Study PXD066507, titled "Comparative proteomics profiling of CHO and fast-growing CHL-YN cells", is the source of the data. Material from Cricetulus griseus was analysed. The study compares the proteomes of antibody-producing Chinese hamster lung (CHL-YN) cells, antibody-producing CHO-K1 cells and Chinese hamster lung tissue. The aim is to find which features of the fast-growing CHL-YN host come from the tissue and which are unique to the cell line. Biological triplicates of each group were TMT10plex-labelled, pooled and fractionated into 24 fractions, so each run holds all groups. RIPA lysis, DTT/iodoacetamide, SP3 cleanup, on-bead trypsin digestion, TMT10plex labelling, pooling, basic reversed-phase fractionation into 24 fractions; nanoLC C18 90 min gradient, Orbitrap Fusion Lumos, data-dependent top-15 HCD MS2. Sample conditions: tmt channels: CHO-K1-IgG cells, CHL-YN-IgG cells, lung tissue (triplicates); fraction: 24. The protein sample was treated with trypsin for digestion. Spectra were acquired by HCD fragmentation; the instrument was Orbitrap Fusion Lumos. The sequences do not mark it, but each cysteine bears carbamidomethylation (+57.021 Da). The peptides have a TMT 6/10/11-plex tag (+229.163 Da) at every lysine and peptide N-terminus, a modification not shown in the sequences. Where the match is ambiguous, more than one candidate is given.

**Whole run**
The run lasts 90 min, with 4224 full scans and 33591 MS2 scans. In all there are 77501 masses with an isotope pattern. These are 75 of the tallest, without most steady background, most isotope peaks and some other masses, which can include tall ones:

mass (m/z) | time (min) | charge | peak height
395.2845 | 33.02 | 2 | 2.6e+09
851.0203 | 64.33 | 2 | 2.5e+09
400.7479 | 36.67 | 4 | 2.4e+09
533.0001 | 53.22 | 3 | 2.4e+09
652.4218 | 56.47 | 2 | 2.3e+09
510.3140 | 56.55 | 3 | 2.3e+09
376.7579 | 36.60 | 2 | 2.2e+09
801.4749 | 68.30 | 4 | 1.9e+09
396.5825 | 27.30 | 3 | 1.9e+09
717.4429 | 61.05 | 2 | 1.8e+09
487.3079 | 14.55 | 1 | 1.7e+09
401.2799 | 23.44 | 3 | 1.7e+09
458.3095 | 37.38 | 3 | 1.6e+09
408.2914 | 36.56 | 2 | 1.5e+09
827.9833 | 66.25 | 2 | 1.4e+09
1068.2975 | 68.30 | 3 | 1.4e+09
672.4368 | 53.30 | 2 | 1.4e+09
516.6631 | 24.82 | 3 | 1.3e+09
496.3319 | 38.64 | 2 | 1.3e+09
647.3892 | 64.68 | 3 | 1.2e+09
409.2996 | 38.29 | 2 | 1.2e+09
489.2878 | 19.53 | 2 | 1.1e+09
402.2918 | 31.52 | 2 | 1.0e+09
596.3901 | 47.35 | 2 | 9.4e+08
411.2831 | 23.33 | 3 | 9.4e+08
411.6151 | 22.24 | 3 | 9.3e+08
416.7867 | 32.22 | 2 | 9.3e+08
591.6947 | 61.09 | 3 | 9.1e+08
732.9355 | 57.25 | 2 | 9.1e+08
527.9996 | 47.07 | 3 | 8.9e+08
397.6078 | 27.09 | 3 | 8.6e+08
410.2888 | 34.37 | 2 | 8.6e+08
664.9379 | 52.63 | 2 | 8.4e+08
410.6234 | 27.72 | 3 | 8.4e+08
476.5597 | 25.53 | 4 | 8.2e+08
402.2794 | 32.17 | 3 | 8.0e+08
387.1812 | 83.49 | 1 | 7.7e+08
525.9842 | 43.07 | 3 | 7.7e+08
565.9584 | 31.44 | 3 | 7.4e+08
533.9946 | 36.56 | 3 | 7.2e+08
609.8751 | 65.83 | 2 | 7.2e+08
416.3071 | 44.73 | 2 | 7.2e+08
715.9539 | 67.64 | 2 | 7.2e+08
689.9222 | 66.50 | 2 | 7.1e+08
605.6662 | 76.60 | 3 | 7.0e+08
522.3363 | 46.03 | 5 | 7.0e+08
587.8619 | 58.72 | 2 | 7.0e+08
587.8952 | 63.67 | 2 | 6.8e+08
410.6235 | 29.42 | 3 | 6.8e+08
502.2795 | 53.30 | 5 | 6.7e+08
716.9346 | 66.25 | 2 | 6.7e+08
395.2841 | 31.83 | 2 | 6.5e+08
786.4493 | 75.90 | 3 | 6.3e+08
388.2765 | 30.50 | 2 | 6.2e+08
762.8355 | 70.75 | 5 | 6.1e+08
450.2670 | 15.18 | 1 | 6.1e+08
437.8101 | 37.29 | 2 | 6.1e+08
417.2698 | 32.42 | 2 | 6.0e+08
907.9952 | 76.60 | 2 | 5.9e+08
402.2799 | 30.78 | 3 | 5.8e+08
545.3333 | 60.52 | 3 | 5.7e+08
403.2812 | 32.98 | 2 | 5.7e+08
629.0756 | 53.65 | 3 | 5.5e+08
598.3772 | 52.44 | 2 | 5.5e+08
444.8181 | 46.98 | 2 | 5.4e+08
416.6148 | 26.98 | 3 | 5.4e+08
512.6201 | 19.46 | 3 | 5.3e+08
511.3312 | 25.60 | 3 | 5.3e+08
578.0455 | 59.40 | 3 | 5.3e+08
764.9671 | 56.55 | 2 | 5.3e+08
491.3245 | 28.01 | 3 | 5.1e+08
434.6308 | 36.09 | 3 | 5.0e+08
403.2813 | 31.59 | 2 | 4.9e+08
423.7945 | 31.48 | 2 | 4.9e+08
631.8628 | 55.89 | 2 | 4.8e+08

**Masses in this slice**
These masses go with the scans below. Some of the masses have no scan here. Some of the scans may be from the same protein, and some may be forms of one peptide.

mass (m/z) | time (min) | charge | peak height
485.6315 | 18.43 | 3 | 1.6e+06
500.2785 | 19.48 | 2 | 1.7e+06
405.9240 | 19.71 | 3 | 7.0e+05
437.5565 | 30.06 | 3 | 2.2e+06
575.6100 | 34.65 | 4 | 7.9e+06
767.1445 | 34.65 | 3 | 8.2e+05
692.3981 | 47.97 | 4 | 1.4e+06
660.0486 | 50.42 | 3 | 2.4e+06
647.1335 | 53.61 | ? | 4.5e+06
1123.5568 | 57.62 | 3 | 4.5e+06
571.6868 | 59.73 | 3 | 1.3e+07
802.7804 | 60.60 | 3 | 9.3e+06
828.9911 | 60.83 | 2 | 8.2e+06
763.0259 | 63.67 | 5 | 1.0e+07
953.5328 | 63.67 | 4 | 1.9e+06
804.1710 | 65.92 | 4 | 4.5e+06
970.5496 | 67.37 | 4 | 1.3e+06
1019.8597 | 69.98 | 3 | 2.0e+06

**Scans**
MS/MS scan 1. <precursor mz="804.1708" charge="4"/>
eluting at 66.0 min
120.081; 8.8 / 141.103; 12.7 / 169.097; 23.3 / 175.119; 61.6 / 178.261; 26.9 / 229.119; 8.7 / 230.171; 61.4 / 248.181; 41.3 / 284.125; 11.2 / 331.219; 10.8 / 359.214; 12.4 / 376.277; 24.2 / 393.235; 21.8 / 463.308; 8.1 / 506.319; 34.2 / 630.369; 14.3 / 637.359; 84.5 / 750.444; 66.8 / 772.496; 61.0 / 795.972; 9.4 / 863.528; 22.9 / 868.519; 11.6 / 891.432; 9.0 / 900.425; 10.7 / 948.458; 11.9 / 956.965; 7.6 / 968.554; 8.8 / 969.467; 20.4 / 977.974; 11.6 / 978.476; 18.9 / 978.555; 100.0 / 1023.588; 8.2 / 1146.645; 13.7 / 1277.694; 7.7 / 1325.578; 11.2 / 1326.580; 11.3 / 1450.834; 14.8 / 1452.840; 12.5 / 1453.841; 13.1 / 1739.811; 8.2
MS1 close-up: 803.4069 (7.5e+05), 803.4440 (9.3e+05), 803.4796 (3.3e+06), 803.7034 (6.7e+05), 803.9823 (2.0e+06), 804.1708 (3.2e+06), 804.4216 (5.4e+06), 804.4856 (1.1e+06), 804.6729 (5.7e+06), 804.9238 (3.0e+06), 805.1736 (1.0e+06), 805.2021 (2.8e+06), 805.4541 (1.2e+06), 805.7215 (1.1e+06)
Call: YIMILDPAISSSGPAGSYRPYDEGLRR [90%]
From: Lysosomal alpha-glucosidase (A0A8C2QK49)
Marked peaks:
175.119 → y1+
331.219 → y2+
630.369 → y5+
977.974 → y18++
393.235 → b1+
506.319 → b2+
637.359 → b3+
750.444 → b4+
863.528 → b5+
978.555 → b6+
1146.645 → b8+
891.432 → y7-NH3+
969.467 → y18-NH3++
141.103 → internal-PA-CO
169.097 → internal-PA
229.119 → internal-LD
284.125 → internal-DPA
230.171 → cleaved tag
978.476 → y18++ isotope

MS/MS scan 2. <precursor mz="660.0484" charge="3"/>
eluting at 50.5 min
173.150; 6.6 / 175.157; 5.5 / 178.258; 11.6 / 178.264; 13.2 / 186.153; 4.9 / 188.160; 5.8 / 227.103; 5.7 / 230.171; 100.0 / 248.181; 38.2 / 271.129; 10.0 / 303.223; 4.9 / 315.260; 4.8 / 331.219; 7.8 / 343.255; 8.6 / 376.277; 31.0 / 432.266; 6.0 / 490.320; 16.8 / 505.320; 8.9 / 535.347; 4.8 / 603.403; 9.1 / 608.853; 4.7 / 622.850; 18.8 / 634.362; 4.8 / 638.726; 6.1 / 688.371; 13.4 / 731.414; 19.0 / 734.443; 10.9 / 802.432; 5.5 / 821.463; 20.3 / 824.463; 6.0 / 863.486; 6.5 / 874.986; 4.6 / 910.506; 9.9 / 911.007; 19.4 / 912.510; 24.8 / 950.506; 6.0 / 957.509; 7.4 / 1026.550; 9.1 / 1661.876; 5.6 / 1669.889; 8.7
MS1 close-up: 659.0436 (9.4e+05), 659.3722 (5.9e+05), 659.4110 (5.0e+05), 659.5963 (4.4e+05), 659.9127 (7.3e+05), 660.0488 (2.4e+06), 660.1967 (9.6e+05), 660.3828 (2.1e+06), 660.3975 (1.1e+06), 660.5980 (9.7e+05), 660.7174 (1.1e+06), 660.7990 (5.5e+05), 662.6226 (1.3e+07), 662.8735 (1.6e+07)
Call: TTYKYEMINK [99%]
From: Eukaryotic translation initiation factor 3 subunit L (EIF3L, G3I505)
Marked peaks:
376.277 → y1+
490.320 → y2+
603.403 → y3+
734.443 → y4+
863.486 → y5+
1026.550 → y6+
824.463 → y9++
331.219 → b1+
432.266 → b2+
622.850 → b6++
688.371 → b7++
303.223 → a1+
230.171 → cleaved tag

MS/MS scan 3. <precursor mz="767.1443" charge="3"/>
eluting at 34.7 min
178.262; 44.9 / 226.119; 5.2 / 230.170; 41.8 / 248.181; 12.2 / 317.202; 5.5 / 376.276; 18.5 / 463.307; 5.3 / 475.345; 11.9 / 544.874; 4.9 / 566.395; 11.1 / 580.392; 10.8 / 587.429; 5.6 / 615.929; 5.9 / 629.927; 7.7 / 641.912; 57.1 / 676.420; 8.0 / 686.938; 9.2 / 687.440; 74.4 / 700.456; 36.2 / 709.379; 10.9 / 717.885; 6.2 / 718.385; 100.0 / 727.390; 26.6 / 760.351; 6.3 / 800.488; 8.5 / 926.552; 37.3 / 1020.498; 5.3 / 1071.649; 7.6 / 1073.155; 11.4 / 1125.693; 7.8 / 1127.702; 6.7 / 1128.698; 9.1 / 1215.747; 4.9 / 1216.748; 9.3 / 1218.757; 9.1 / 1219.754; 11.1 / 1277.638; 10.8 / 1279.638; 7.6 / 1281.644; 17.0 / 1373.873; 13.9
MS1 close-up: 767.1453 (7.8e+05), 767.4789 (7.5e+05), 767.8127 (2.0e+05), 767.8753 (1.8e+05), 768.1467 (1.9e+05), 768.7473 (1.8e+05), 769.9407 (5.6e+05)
Call: KKGSAVDPEPQVK [99%]
From: Heterochromatin protein 1-binding protein 3 (Hp1bp3, G3I486)
Marked peaks:
376.276 → y1+
475.345 → y2+
700.456 → y4+
926.552 → y6+
587.429 → b1+
544.874 → b4++
580.392 → b5++
629.927 → b6++
1373.873 → b7+
687.440 → b7++
800.488 → b9++
230.170 → cleaved tag

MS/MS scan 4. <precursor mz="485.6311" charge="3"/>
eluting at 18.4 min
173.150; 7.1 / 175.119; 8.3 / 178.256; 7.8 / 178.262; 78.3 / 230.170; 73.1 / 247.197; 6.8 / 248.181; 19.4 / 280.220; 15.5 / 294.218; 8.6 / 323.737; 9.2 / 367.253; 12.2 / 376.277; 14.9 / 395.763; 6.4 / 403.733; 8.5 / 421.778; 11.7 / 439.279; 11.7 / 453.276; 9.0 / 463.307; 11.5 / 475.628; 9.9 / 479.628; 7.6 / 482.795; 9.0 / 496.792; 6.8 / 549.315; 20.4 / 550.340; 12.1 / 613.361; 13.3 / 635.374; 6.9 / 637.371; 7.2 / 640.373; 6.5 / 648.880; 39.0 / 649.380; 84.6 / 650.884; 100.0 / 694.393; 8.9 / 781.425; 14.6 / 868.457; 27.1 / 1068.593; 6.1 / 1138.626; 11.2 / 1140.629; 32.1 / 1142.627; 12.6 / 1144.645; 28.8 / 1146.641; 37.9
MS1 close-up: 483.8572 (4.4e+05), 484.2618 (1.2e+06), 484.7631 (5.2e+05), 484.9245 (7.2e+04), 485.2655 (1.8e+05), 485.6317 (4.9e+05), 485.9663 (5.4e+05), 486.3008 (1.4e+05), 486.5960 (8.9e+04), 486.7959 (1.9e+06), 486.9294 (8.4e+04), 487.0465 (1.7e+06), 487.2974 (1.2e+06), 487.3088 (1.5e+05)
Call: KSSGSSSK [99%]
From: Heterochromatin protein 1-binding protein 3 (Hp1bp3, G3I486)
Marked peaks:
376.277 → y1+
463.307 → y2+
550.340 → y3+
637.371 → y4+
694.393 → y5+
781.425 → y6+
868.457 → y7+
294.218 → b1++
453.276 → b5++
496.792 → b6++
479.628 → precursor-H2O+++
230.170 → cleaved tag

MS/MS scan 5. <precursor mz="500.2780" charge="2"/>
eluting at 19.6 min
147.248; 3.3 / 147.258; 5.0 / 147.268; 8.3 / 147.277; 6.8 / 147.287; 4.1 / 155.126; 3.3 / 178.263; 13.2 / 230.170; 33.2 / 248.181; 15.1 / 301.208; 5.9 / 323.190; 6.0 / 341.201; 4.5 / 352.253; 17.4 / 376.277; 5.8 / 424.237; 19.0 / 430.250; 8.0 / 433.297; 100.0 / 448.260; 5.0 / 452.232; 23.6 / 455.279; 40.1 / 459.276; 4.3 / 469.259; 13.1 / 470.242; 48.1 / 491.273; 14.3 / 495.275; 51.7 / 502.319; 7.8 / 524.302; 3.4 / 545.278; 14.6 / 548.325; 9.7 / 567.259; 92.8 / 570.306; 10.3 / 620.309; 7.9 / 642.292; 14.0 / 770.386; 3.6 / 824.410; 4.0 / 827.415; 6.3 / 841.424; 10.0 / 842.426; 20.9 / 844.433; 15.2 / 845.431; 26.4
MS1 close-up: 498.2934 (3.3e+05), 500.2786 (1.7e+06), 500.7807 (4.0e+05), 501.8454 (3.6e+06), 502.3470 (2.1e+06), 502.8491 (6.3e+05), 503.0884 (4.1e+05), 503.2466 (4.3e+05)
Call: no peptide assigned

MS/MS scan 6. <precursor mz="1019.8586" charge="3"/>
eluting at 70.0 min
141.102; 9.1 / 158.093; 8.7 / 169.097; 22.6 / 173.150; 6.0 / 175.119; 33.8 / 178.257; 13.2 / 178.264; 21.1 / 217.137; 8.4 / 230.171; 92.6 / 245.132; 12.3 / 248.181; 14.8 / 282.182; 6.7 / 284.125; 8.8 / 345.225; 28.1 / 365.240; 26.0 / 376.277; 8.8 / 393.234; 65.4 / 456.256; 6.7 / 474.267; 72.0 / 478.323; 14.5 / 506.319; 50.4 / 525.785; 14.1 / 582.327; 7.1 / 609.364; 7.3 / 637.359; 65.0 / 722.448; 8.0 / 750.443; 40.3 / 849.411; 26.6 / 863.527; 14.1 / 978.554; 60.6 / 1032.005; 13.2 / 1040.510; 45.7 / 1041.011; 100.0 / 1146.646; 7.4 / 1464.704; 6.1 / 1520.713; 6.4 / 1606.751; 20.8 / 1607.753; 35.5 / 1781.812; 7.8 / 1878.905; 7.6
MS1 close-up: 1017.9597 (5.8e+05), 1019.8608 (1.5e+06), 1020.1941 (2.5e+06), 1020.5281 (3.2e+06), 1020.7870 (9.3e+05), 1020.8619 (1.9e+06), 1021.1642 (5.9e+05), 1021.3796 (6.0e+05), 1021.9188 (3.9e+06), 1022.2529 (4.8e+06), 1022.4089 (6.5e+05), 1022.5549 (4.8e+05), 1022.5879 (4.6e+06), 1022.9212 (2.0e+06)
Against scan 1, the neutral mass is about 156.10 Da lighter. The peaks in common include scan 1's b1+, b2+, b3+, b4+, b5+, b6+, b8+ and y1+. Shifted by that mass: that scan's y5+ to 474.267 (y4+ here).
Call: YIMILDPAISSSGPAGSYRPYDEGLR [90%]
From: Lysosomal alpha-glucosidase (A0A8C2QK49)
Marked peaks:
175.119 → y1+
345.225 → y3+
474.267 → y4+
849.411 → y7+
1040.510 → y20++
393.234 → b1+
506.319 → b2+
637.359 → b3+
750.443 → b4+
863.527 → b5+
978.554 → b6+
1146.646 → b8+
158.093 → y1-NH3+
456.256 → y4-H2O+
1520.713 → y14-NH3+
1606.751 → y15-H2O+
1607.753 → y15-NH3+
1781.812 → y17-NH3+
1032.005 → y20-NH3++
365.240 → a1+
478.323 → a2+
609.364 → a3+
722.448 → a4+
141.102 → internal-PA-CO
169.097 → internal-PA
217.137 → internal-IM-CO
245.132 → internal-IM
282.182 → internal-PAI
284.125 → internal-DPA
230.171 → cleaved tag
1041.011 → y20++ isotope

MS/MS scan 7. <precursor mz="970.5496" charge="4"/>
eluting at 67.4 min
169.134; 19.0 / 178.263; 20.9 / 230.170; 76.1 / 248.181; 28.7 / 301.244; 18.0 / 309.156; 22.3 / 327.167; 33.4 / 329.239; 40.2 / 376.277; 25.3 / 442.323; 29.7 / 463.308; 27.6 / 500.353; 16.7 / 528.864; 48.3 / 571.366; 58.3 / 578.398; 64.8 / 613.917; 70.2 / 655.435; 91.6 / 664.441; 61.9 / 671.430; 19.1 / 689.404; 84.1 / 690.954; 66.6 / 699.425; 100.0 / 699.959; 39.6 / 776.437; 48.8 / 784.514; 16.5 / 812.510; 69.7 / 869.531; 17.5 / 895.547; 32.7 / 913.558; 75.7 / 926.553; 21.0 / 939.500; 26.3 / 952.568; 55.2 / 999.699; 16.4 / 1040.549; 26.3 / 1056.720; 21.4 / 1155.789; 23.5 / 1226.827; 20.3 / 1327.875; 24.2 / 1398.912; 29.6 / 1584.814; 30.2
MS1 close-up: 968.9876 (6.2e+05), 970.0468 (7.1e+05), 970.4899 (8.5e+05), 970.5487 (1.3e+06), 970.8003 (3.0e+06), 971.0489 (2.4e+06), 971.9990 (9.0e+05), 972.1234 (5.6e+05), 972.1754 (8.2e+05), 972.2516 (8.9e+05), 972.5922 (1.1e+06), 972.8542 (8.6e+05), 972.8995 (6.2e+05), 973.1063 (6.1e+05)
Call: KVTVLGVATAPTQVLSN(+0.98)GVPVSNFTYSPESK [85%]; something unlisted [15%]
From: Lysosomal alpha-glucosidase (A0A8C2QK49)
Marked peaks:
376.277 → y1+
463.308 → y2+
689.404 → y4+
776.437 → y5+
939.500 → y6+
1040.549 → y7+
1584.814 → y12+
999.699 → b5+
500.353 → b5++
1056.720 → b6+
528.864 → b6++
1155.789 → b7+
578.398 → b7++
1226.827 → b8+
613.917 → b8++
1327.875 → b9+
664.441 → b9++
1398.912 → b10+
699.959 → b10++
655.435 → b9-H2O++
690.954 → b10-H2O++
309.156 → internal-PTQ-H2O
327.167 → internal-PTQ
230.170 → cleaved tag

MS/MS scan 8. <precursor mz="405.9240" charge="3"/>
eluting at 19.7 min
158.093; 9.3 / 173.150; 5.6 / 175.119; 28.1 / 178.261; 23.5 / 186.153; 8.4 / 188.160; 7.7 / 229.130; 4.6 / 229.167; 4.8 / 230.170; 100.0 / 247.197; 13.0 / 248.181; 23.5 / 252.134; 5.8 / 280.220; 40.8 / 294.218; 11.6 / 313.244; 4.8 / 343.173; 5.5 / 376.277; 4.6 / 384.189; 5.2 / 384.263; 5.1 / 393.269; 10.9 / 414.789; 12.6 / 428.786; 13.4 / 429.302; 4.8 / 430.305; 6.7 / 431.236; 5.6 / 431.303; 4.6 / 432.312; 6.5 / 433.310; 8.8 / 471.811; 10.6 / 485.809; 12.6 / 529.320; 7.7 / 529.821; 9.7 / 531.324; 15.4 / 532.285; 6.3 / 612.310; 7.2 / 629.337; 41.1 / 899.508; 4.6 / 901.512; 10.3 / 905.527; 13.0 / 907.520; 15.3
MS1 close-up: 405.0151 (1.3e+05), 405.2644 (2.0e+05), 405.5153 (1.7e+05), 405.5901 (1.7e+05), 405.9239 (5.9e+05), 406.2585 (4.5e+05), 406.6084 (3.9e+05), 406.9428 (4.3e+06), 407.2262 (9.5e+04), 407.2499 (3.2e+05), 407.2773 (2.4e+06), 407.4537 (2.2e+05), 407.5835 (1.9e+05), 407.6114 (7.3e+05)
Call: KPTANAR [99%]
From: Heterochromatin protein 1-binding protein 3 (Hp1bp3, G3I486)
Marked peaks:
175.119 → y1+
431.236 → y4+
532.285 → y5+
629.337 → y6+
294.218 → b1++
393.269 → b3++
428.786 → b4++
485.809 → b5++
158.093 → y1-NH3+
229.130 → y2-NH3+
343.173 → y3-NH3+
612.310 → y6-NH3+
384.263 → b3-H2O++
384.189 → internal-PTAN
230.170 → cleaved tag

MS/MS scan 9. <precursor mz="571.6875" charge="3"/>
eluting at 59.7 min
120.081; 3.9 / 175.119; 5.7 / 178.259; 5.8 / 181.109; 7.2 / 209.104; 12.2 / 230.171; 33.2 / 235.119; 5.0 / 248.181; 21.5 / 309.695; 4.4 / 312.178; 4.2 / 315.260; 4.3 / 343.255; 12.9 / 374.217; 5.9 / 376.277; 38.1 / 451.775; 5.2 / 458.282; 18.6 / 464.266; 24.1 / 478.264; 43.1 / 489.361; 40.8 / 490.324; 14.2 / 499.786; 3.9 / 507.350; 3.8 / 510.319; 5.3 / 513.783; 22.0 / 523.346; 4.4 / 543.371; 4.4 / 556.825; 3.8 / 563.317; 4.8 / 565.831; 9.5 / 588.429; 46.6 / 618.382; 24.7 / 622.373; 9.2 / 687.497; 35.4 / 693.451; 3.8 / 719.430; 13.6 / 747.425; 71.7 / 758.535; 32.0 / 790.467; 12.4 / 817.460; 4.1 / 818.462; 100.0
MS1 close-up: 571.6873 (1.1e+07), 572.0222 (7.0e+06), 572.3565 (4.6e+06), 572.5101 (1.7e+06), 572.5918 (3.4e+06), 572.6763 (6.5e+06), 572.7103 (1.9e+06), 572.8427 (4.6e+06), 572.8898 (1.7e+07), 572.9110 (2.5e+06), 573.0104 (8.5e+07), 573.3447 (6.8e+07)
Call: LFQEAHAVVLK [99%]
From: glutathione transferase (LOC100765453, G3HY04)
Marked peaks:
376.277 → y1+
489.361 → y2+
588.429 → y3+
687.497 → y4+
758.535 → y5+
343.255 → b1+
490.324 → b2+
618.382 → b3+
747.425 → b4+
818.462 → b5+
478.264 → b6++
513.783 → b7++
563.317 → b8++
315.260 → a1+
719.430 → a4+
790.467 → a5+
181.109 → internal-AH-CO
209.104 → internal-AH
120.081 → F immonium
230.171 → cleaved tag

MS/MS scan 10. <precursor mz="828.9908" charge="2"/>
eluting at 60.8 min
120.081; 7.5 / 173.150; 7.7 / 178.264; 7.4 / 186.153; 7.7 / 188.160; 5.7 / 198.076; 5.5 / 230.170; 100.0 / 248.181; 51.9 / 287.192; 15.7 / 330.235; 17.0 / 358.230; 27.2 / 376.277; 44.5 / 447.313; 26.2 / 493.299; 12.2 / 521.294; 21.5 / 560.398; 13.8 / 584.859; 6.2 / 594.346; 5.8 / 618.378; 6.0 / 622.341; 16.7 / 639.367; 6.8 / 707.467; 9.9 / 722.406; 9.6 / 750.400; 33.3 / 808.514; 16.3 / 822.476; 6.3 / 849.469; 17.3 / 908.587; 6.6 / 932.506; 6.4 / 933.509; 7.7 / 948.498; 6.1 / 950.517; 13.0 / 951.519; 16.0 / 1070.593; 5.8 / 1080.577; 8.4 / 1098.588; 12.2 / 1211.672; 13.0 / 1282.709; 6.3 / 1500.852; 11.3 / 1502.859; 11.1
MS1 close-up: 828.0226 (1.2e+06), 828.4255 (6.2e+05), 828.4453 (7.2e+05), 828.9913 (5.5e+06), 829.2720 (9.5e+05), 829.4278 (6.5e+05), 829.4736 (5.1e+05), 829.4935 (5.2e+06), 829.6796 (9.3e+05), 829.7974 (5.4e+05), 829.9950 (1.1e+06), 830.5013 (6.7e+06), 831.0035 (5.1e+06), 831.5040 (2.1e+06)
Call: GAYTQVTFLAK [99%]
From: Lysosomal alpha-glucosidase (A0A8C2QK49)
Marked peaks:
376.277 → y1+
447.313 → y2+
560.398 → y3+
707.467 → y4+
808.514 → y5+
287.192 → b1+
358.230 → b2+
521.294 → b3+
622.341 → b4+
750.400 → b5+
849.469 → b6+
950.517 → b7+
932.506 → b7-H2O+
330.235 → a2+
493.299 → a3+
594.346 → a4+
722.406 → a5+
120.081 → F immonium
230.170 → cleaved tag

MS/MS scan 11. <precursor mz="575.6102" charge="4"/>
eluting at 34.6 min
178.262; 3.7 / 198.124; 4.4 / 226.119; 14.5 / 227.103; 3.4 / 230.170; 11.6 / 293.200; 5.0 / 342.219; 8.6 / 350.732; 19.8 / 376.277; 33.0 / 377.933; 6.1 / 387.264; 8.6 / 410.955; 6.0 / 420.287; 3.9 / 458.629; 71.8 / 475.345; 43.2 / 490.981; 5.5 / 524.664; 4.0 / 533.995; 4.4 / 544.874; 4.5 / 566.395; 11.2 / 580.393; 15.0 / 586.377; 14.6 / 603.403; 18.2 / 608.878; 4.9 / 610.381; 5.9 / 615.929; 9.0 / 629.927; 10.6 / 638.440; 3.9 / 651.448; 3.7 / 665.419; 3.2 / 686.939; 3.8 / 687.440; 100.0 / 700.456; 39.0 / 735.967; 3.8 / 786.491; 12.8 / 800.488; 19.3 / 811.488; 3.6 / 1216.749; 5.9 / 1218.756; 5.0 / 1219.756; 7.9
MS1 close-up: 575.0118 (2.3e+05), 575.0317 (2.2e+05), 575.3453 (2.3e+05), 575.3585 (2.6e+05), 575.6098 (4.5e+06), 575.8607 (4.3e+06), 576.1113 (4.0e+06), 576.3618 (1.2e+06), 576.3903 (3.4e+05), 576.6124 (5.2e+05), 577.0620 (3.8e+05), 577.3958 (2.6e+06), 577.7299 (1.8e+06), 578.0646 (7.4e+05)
Same neutral mass as scan 3, in a different charge state and at about the same time. The peaks in common include scan 3's b4++, b5++, b6++, b7++, b9++, y1+, y2+ and y4+.
Call: KKGSAVDPEPQVK [99%]
From: Heterochromatin protein 1-binding protein 3 (Hp1bp3, G3I486)
Marked peaks:
376.277 → y1+
475.345 → y2+
603.403 → y3+
700.456 → y4+
350.732 → y4++
544.874 → b4++
580.393 → b5++
387.264 → b5+++
629.927 → b6++
420.287 → b6+++
687.440 → b7++
458.629 → b7+++
735.967 → b8++
490.981 → b8+++
800.488 → b9++
533.995 → b9+++
586.377 → y3-NH3+
342.219 → y4-NH3++
811.488 → y5-H2O+
198.124 → internal-PQ-CO
226.119 → internal-PQ
227.103 → internal-PE
230.170 → cleaved tag

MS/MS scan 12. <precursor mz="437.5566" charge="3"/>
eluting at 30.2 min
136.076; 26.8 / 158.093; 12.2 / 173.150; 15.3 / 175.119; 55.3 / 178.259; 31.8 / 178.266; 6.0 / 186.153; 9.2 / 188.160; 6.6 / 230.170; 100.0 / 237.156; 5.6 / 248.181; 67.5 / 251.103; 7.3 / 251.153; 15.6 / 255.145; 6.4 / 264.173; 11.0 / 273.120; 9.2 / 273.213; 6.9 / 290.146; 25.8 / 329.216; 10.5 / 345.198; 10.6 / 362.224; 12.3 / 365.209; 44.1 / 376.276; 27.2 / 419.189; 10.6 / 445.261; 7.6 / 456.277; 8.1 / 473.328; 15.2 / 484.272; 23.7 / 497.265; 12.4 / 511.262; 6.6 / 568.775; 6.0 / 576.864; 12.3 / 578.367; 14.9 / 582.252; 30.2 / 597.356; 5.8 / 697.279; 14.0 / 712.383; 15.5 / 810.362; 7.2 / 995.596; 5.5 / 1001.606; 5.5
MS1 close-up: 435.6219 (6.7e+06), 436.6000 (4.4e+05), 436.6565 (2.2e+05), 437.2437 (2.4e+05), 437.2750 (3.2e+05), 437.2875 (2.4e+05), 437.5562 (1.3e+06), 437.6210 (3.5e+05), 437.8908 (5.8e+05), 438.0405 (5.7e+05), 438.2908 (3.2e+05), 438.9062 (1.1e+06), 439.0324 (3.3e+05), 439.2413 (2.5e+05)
Call: DRLDYEDR [99%]
From: Liprin-beta-1 isoform X1 (Ppfibp1, A0A9J7H8G1)
Marked peaks:
175.119 → y1+
290.146 → y2+
419.189 → y3+
582.252 → y4+
697.279 → y5+
810.362 → y6+
345.198 → b1+
251.153 → b2++
365.209 → b4++
511.262 → b6++
568.775 → b7++
158.093 → y1-NH3+
273.120 → y2-NH3+
484.272 → b2-NH3+
597.356 → b3-NH3+
712.383 → b4-NH3+
136.076 → Y immonium
230.170 → cleaved tag

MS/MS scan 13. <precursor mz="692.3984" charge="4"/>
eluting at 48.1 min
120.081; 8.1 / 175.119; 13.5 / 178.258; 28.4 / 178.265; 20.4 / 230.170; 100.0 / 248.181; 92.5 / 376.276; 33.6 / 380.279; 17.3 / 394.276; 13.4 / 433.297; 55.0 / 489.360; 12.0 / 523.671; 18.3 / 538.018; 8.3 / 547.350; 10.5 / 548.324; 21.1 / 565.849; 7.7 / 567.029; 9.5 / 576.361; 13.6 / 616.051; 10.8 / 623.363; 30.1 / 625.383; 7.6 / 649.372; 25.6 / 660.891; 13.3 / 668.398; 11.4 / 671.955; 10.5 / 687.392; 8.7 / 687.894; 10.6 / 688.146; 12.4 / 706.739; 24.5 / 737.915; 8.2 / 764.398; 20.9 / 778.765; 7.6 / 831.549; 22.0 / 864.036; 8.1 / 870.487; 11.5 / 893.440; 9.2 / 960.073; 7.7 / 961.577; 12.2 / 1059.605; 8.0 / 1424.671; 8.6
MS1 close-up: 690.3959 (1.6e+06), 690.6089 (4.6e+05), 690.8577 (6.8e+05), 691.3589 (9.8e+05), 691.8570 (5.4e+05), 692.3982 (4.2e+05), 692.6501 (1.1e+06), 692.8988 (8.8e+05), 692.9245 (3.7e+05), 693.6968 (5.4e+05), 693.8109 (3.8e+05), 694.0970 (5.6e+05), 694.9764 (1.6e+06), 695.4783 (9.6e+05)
Call: SKLPTKPEASFEDTDGK [99%]
From: Liprin-beta-1 isoform X1 (Ppfibp1, A0A9J7H8G1)
Marked peaks:
376.276 → y1+
433.297 → y2+
548.324 → y3+
649.372 → y4+
764.398 → y5+
893.440 → y6+
1424.671 → y11+
394.276 → b3++
671.955 → b6++
523.671 → b8+++
547.350 → b9+++
864.036 → b10++
576.361 → b10+++
625.383 → b11+++
668.398 → b12+++
1059.605 → b13++
706.739 → b13+++
778.765 → b15+++
687.894 → precursor-H2O++++
688.146 → precursor-NH3++++
120.081 → F immonium
230.170 → cleaved tag

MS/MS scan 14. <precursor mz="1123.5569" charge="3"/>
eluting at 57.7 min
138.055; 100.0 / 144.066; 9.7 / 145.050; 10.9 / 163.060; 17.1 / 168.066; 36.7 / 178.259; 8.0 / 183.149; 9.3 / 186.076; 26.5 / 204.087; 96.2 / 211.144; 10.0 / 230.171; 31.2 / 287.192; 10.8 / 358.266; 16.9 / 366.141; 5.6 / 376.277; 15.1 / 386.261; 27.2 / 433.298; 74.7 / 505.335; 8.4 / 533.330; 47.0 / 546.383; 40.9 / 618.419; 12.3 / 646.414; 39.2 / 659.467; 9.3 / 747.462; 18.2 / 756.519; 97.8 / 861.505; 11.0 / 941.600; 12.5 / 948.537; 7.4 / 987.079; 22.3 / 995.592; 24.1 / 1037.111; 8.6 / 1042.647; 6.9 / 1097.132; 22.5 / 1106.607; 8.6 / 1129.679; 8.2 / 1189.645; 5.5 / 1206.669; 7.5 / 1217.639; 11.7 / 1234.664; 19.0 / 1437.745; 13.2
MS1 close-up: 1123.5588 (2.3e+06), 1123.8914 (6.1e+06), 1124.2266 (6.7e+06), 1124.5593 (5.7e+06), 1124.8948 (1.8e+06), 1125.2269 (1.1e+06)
Call: GVFITN(+1378.48)STGQPLIGK [90%]
From: Lysosomal alpha-glucosidase (A0A8C2QK49)
Marked peaks:
376.277 → y1+
433.298 → y2+
546.383 → y3+
659.467 → y4+
756.519 → y5+
941.600 → y7+
1042.647 → y8+
1129.679 → y9+
287.192 → b1+
386.261 → b2+
533.330 → b3+
646.414 → b4+
747.462 → b5+
861.505 → b6+
948.537 → b7+
1106.607 → b9+
1234.664 → b10+
1217.639 → b10-NH3+
358.266 → a2+
505.335 → a3+
618.419 → a4+
1206.669 → a10+
138.055 → oxonium HexNAc fragment
144.066 → oxonium HexNAc fragment
168.066 → oxonium HexNAc-2H2O
186.076 → oxonium HexNAc-H2O
204.087 → oxonium HexNAc
366.141 → oxonium HexHexNAc
995.592 → Y0++
1097.132 → Y1++
183.149 → internal-PL-CO
211.144 → internal-PL
230.171 → cleaved tag

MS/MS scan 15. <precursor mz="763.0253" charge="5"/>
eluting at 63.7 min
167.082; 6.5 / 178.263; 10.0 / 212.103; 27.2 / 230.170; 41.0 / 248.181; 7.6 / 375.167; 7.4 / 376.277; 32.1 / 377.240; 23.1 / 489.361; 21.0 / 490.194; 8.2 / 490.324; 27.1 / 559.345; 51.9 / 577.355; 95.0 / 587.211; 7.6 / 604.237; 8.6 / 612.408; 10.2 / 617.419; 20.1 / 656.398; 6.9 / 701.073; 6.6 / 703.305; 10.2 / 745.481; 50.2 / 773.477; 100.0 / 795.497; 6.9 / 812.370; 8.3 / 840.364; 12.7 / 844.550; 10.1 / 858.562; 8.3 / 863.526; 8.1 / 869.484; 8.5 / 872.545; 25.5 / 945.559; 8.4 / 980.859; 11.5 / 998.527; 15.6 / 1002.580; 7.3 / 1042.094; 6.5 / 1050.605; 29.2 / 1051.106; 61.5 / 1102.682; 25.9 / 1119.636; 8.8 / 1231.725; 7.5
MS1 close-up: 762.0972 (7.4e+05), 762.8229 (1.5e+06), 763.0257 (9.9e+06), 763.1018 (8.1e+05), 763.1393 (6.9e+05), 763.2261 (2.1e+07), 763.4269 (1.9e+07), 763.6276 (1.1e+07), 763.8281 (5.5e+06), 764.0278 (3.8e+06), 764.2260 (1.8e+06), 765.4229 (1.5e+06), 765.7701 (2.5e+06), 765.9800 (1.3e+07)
Call: FLSPVVPNYDNVHPNYHKEPFLQQLK [99%]
From: Eukaryotic translation initiation factor 3 subunit L (EIF3L, G3I505)
Marked peaks:
376.277 → y1+
489.361 → y2+
617.419 → y3+
745.481 → y4+
858.562 → y5+
1102.682 → y7+
1231.725 → y8+
863.526 → y10++
1050.605 → y13++
377.240 → b1+
490.324 → b2+
577.355 → b3+
773.477 → b5+
872.545 → b6+
1042.094 → y13-NH3++
559.345 → b3-H2O+
656.398 → b4-H2O+
844.550 → a6+
212.103 → internal-PN
375.167 → internal-PNY
490.194 → internal-PNYD
604.237 → internal-PNYDN
703.305 → internal-PNYDNV
869.484 → internal-PNYHK
998.527 → internal-PNYHKE
230.170 → cleaved tag
1051.106 → y13++ isotope

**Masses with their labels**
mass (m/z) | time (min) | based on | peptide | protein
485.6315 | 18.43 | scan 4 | KSSGSSSK | Hp1bp3
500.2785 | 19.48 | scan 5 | unassigned | -
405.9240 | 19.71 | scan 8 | KPTANAR | Hp1bp3
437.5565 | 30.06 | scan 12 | DRLDYEDR | Ppfibp1
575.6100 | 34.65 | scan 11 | KKGSAVDPEPQVK | Hp1bp3
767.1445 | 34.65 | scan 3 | KKGSAVDPEPQVK | Hp1bp3
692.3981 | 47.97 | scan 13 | SKLPTKPEASFEDTDGK | Ppfibp1
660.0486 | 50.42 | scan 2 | TTYKYEMINK | EIF3L
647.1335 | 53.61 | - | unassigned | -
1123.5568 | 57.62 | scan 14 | GVFITN(+1378.48)STGQPLIGK | Lysosomal alpha-glucosidase (A0A8C2QK49)
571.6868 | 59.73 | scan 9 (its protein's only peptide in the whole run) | LFQEAHAVVLK | glutathione transferase (G3HY04) (rests on one peptide)
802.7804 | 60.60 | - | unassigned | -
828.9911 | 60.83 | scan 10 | GAYTQVTFLAK | Lysosomal alpha-glucosidase (A0A8C2QK49)
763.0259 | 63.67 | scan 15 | FLSPVVPNYDNVHPNYHKEPFLQQLK | EIF3L
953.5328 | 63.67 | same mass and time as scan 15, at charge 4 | FLSPVVPNYDNVHPNYHKEPFLQQLK | EIF3L
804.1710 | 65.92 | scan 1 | YIMILDPAISSSGPAGSYRPYDEGLRR | Lysosomal alpha-glucosidase (A0A8C2QK49)
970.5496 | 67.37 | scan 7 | KVTVLGVATAPTQVLSN(+0.98)GVPVSNFTYSPESK | Lysosomal alpha-glucosidase (A0A8C2QK49)
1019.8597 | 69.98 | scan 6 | YIMILDPAISSSGPAGSYRPYDEGLR | Lysosomal alpha-glucosidase (A0A8C2QK49)

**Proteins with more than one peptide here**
- Scans 1, 6, 7, 10 and 14: 5 peptides of Lysosomal alpha-glucosidase (A0A8C2QK49). These scans cover residues 434-475, 870-880 and 902-932 of its 951 residues.
- Scans 2 and 15: 2 peptides of Eukaryotic translation initiation factor 3 subunit L (EIF3L, G3I505). These scans cover residues 355-364 and 422-447 of its 1354 residues.
- Scans 3, 4, 8 and 11: 3 peptides of Heterochromatin protein 1-binding protein 3 (Hp1bp3, G3I486). These scans cover residues 245-257 and 526-540 of its 561 residues.
- Scans 12 and 13: 2 peptides of Liprin-beta-1 isoform X1 (Ppfibp1, A0A9J7H8G1). These scans cover residues 189-196 and 400-416 of its 997 residues.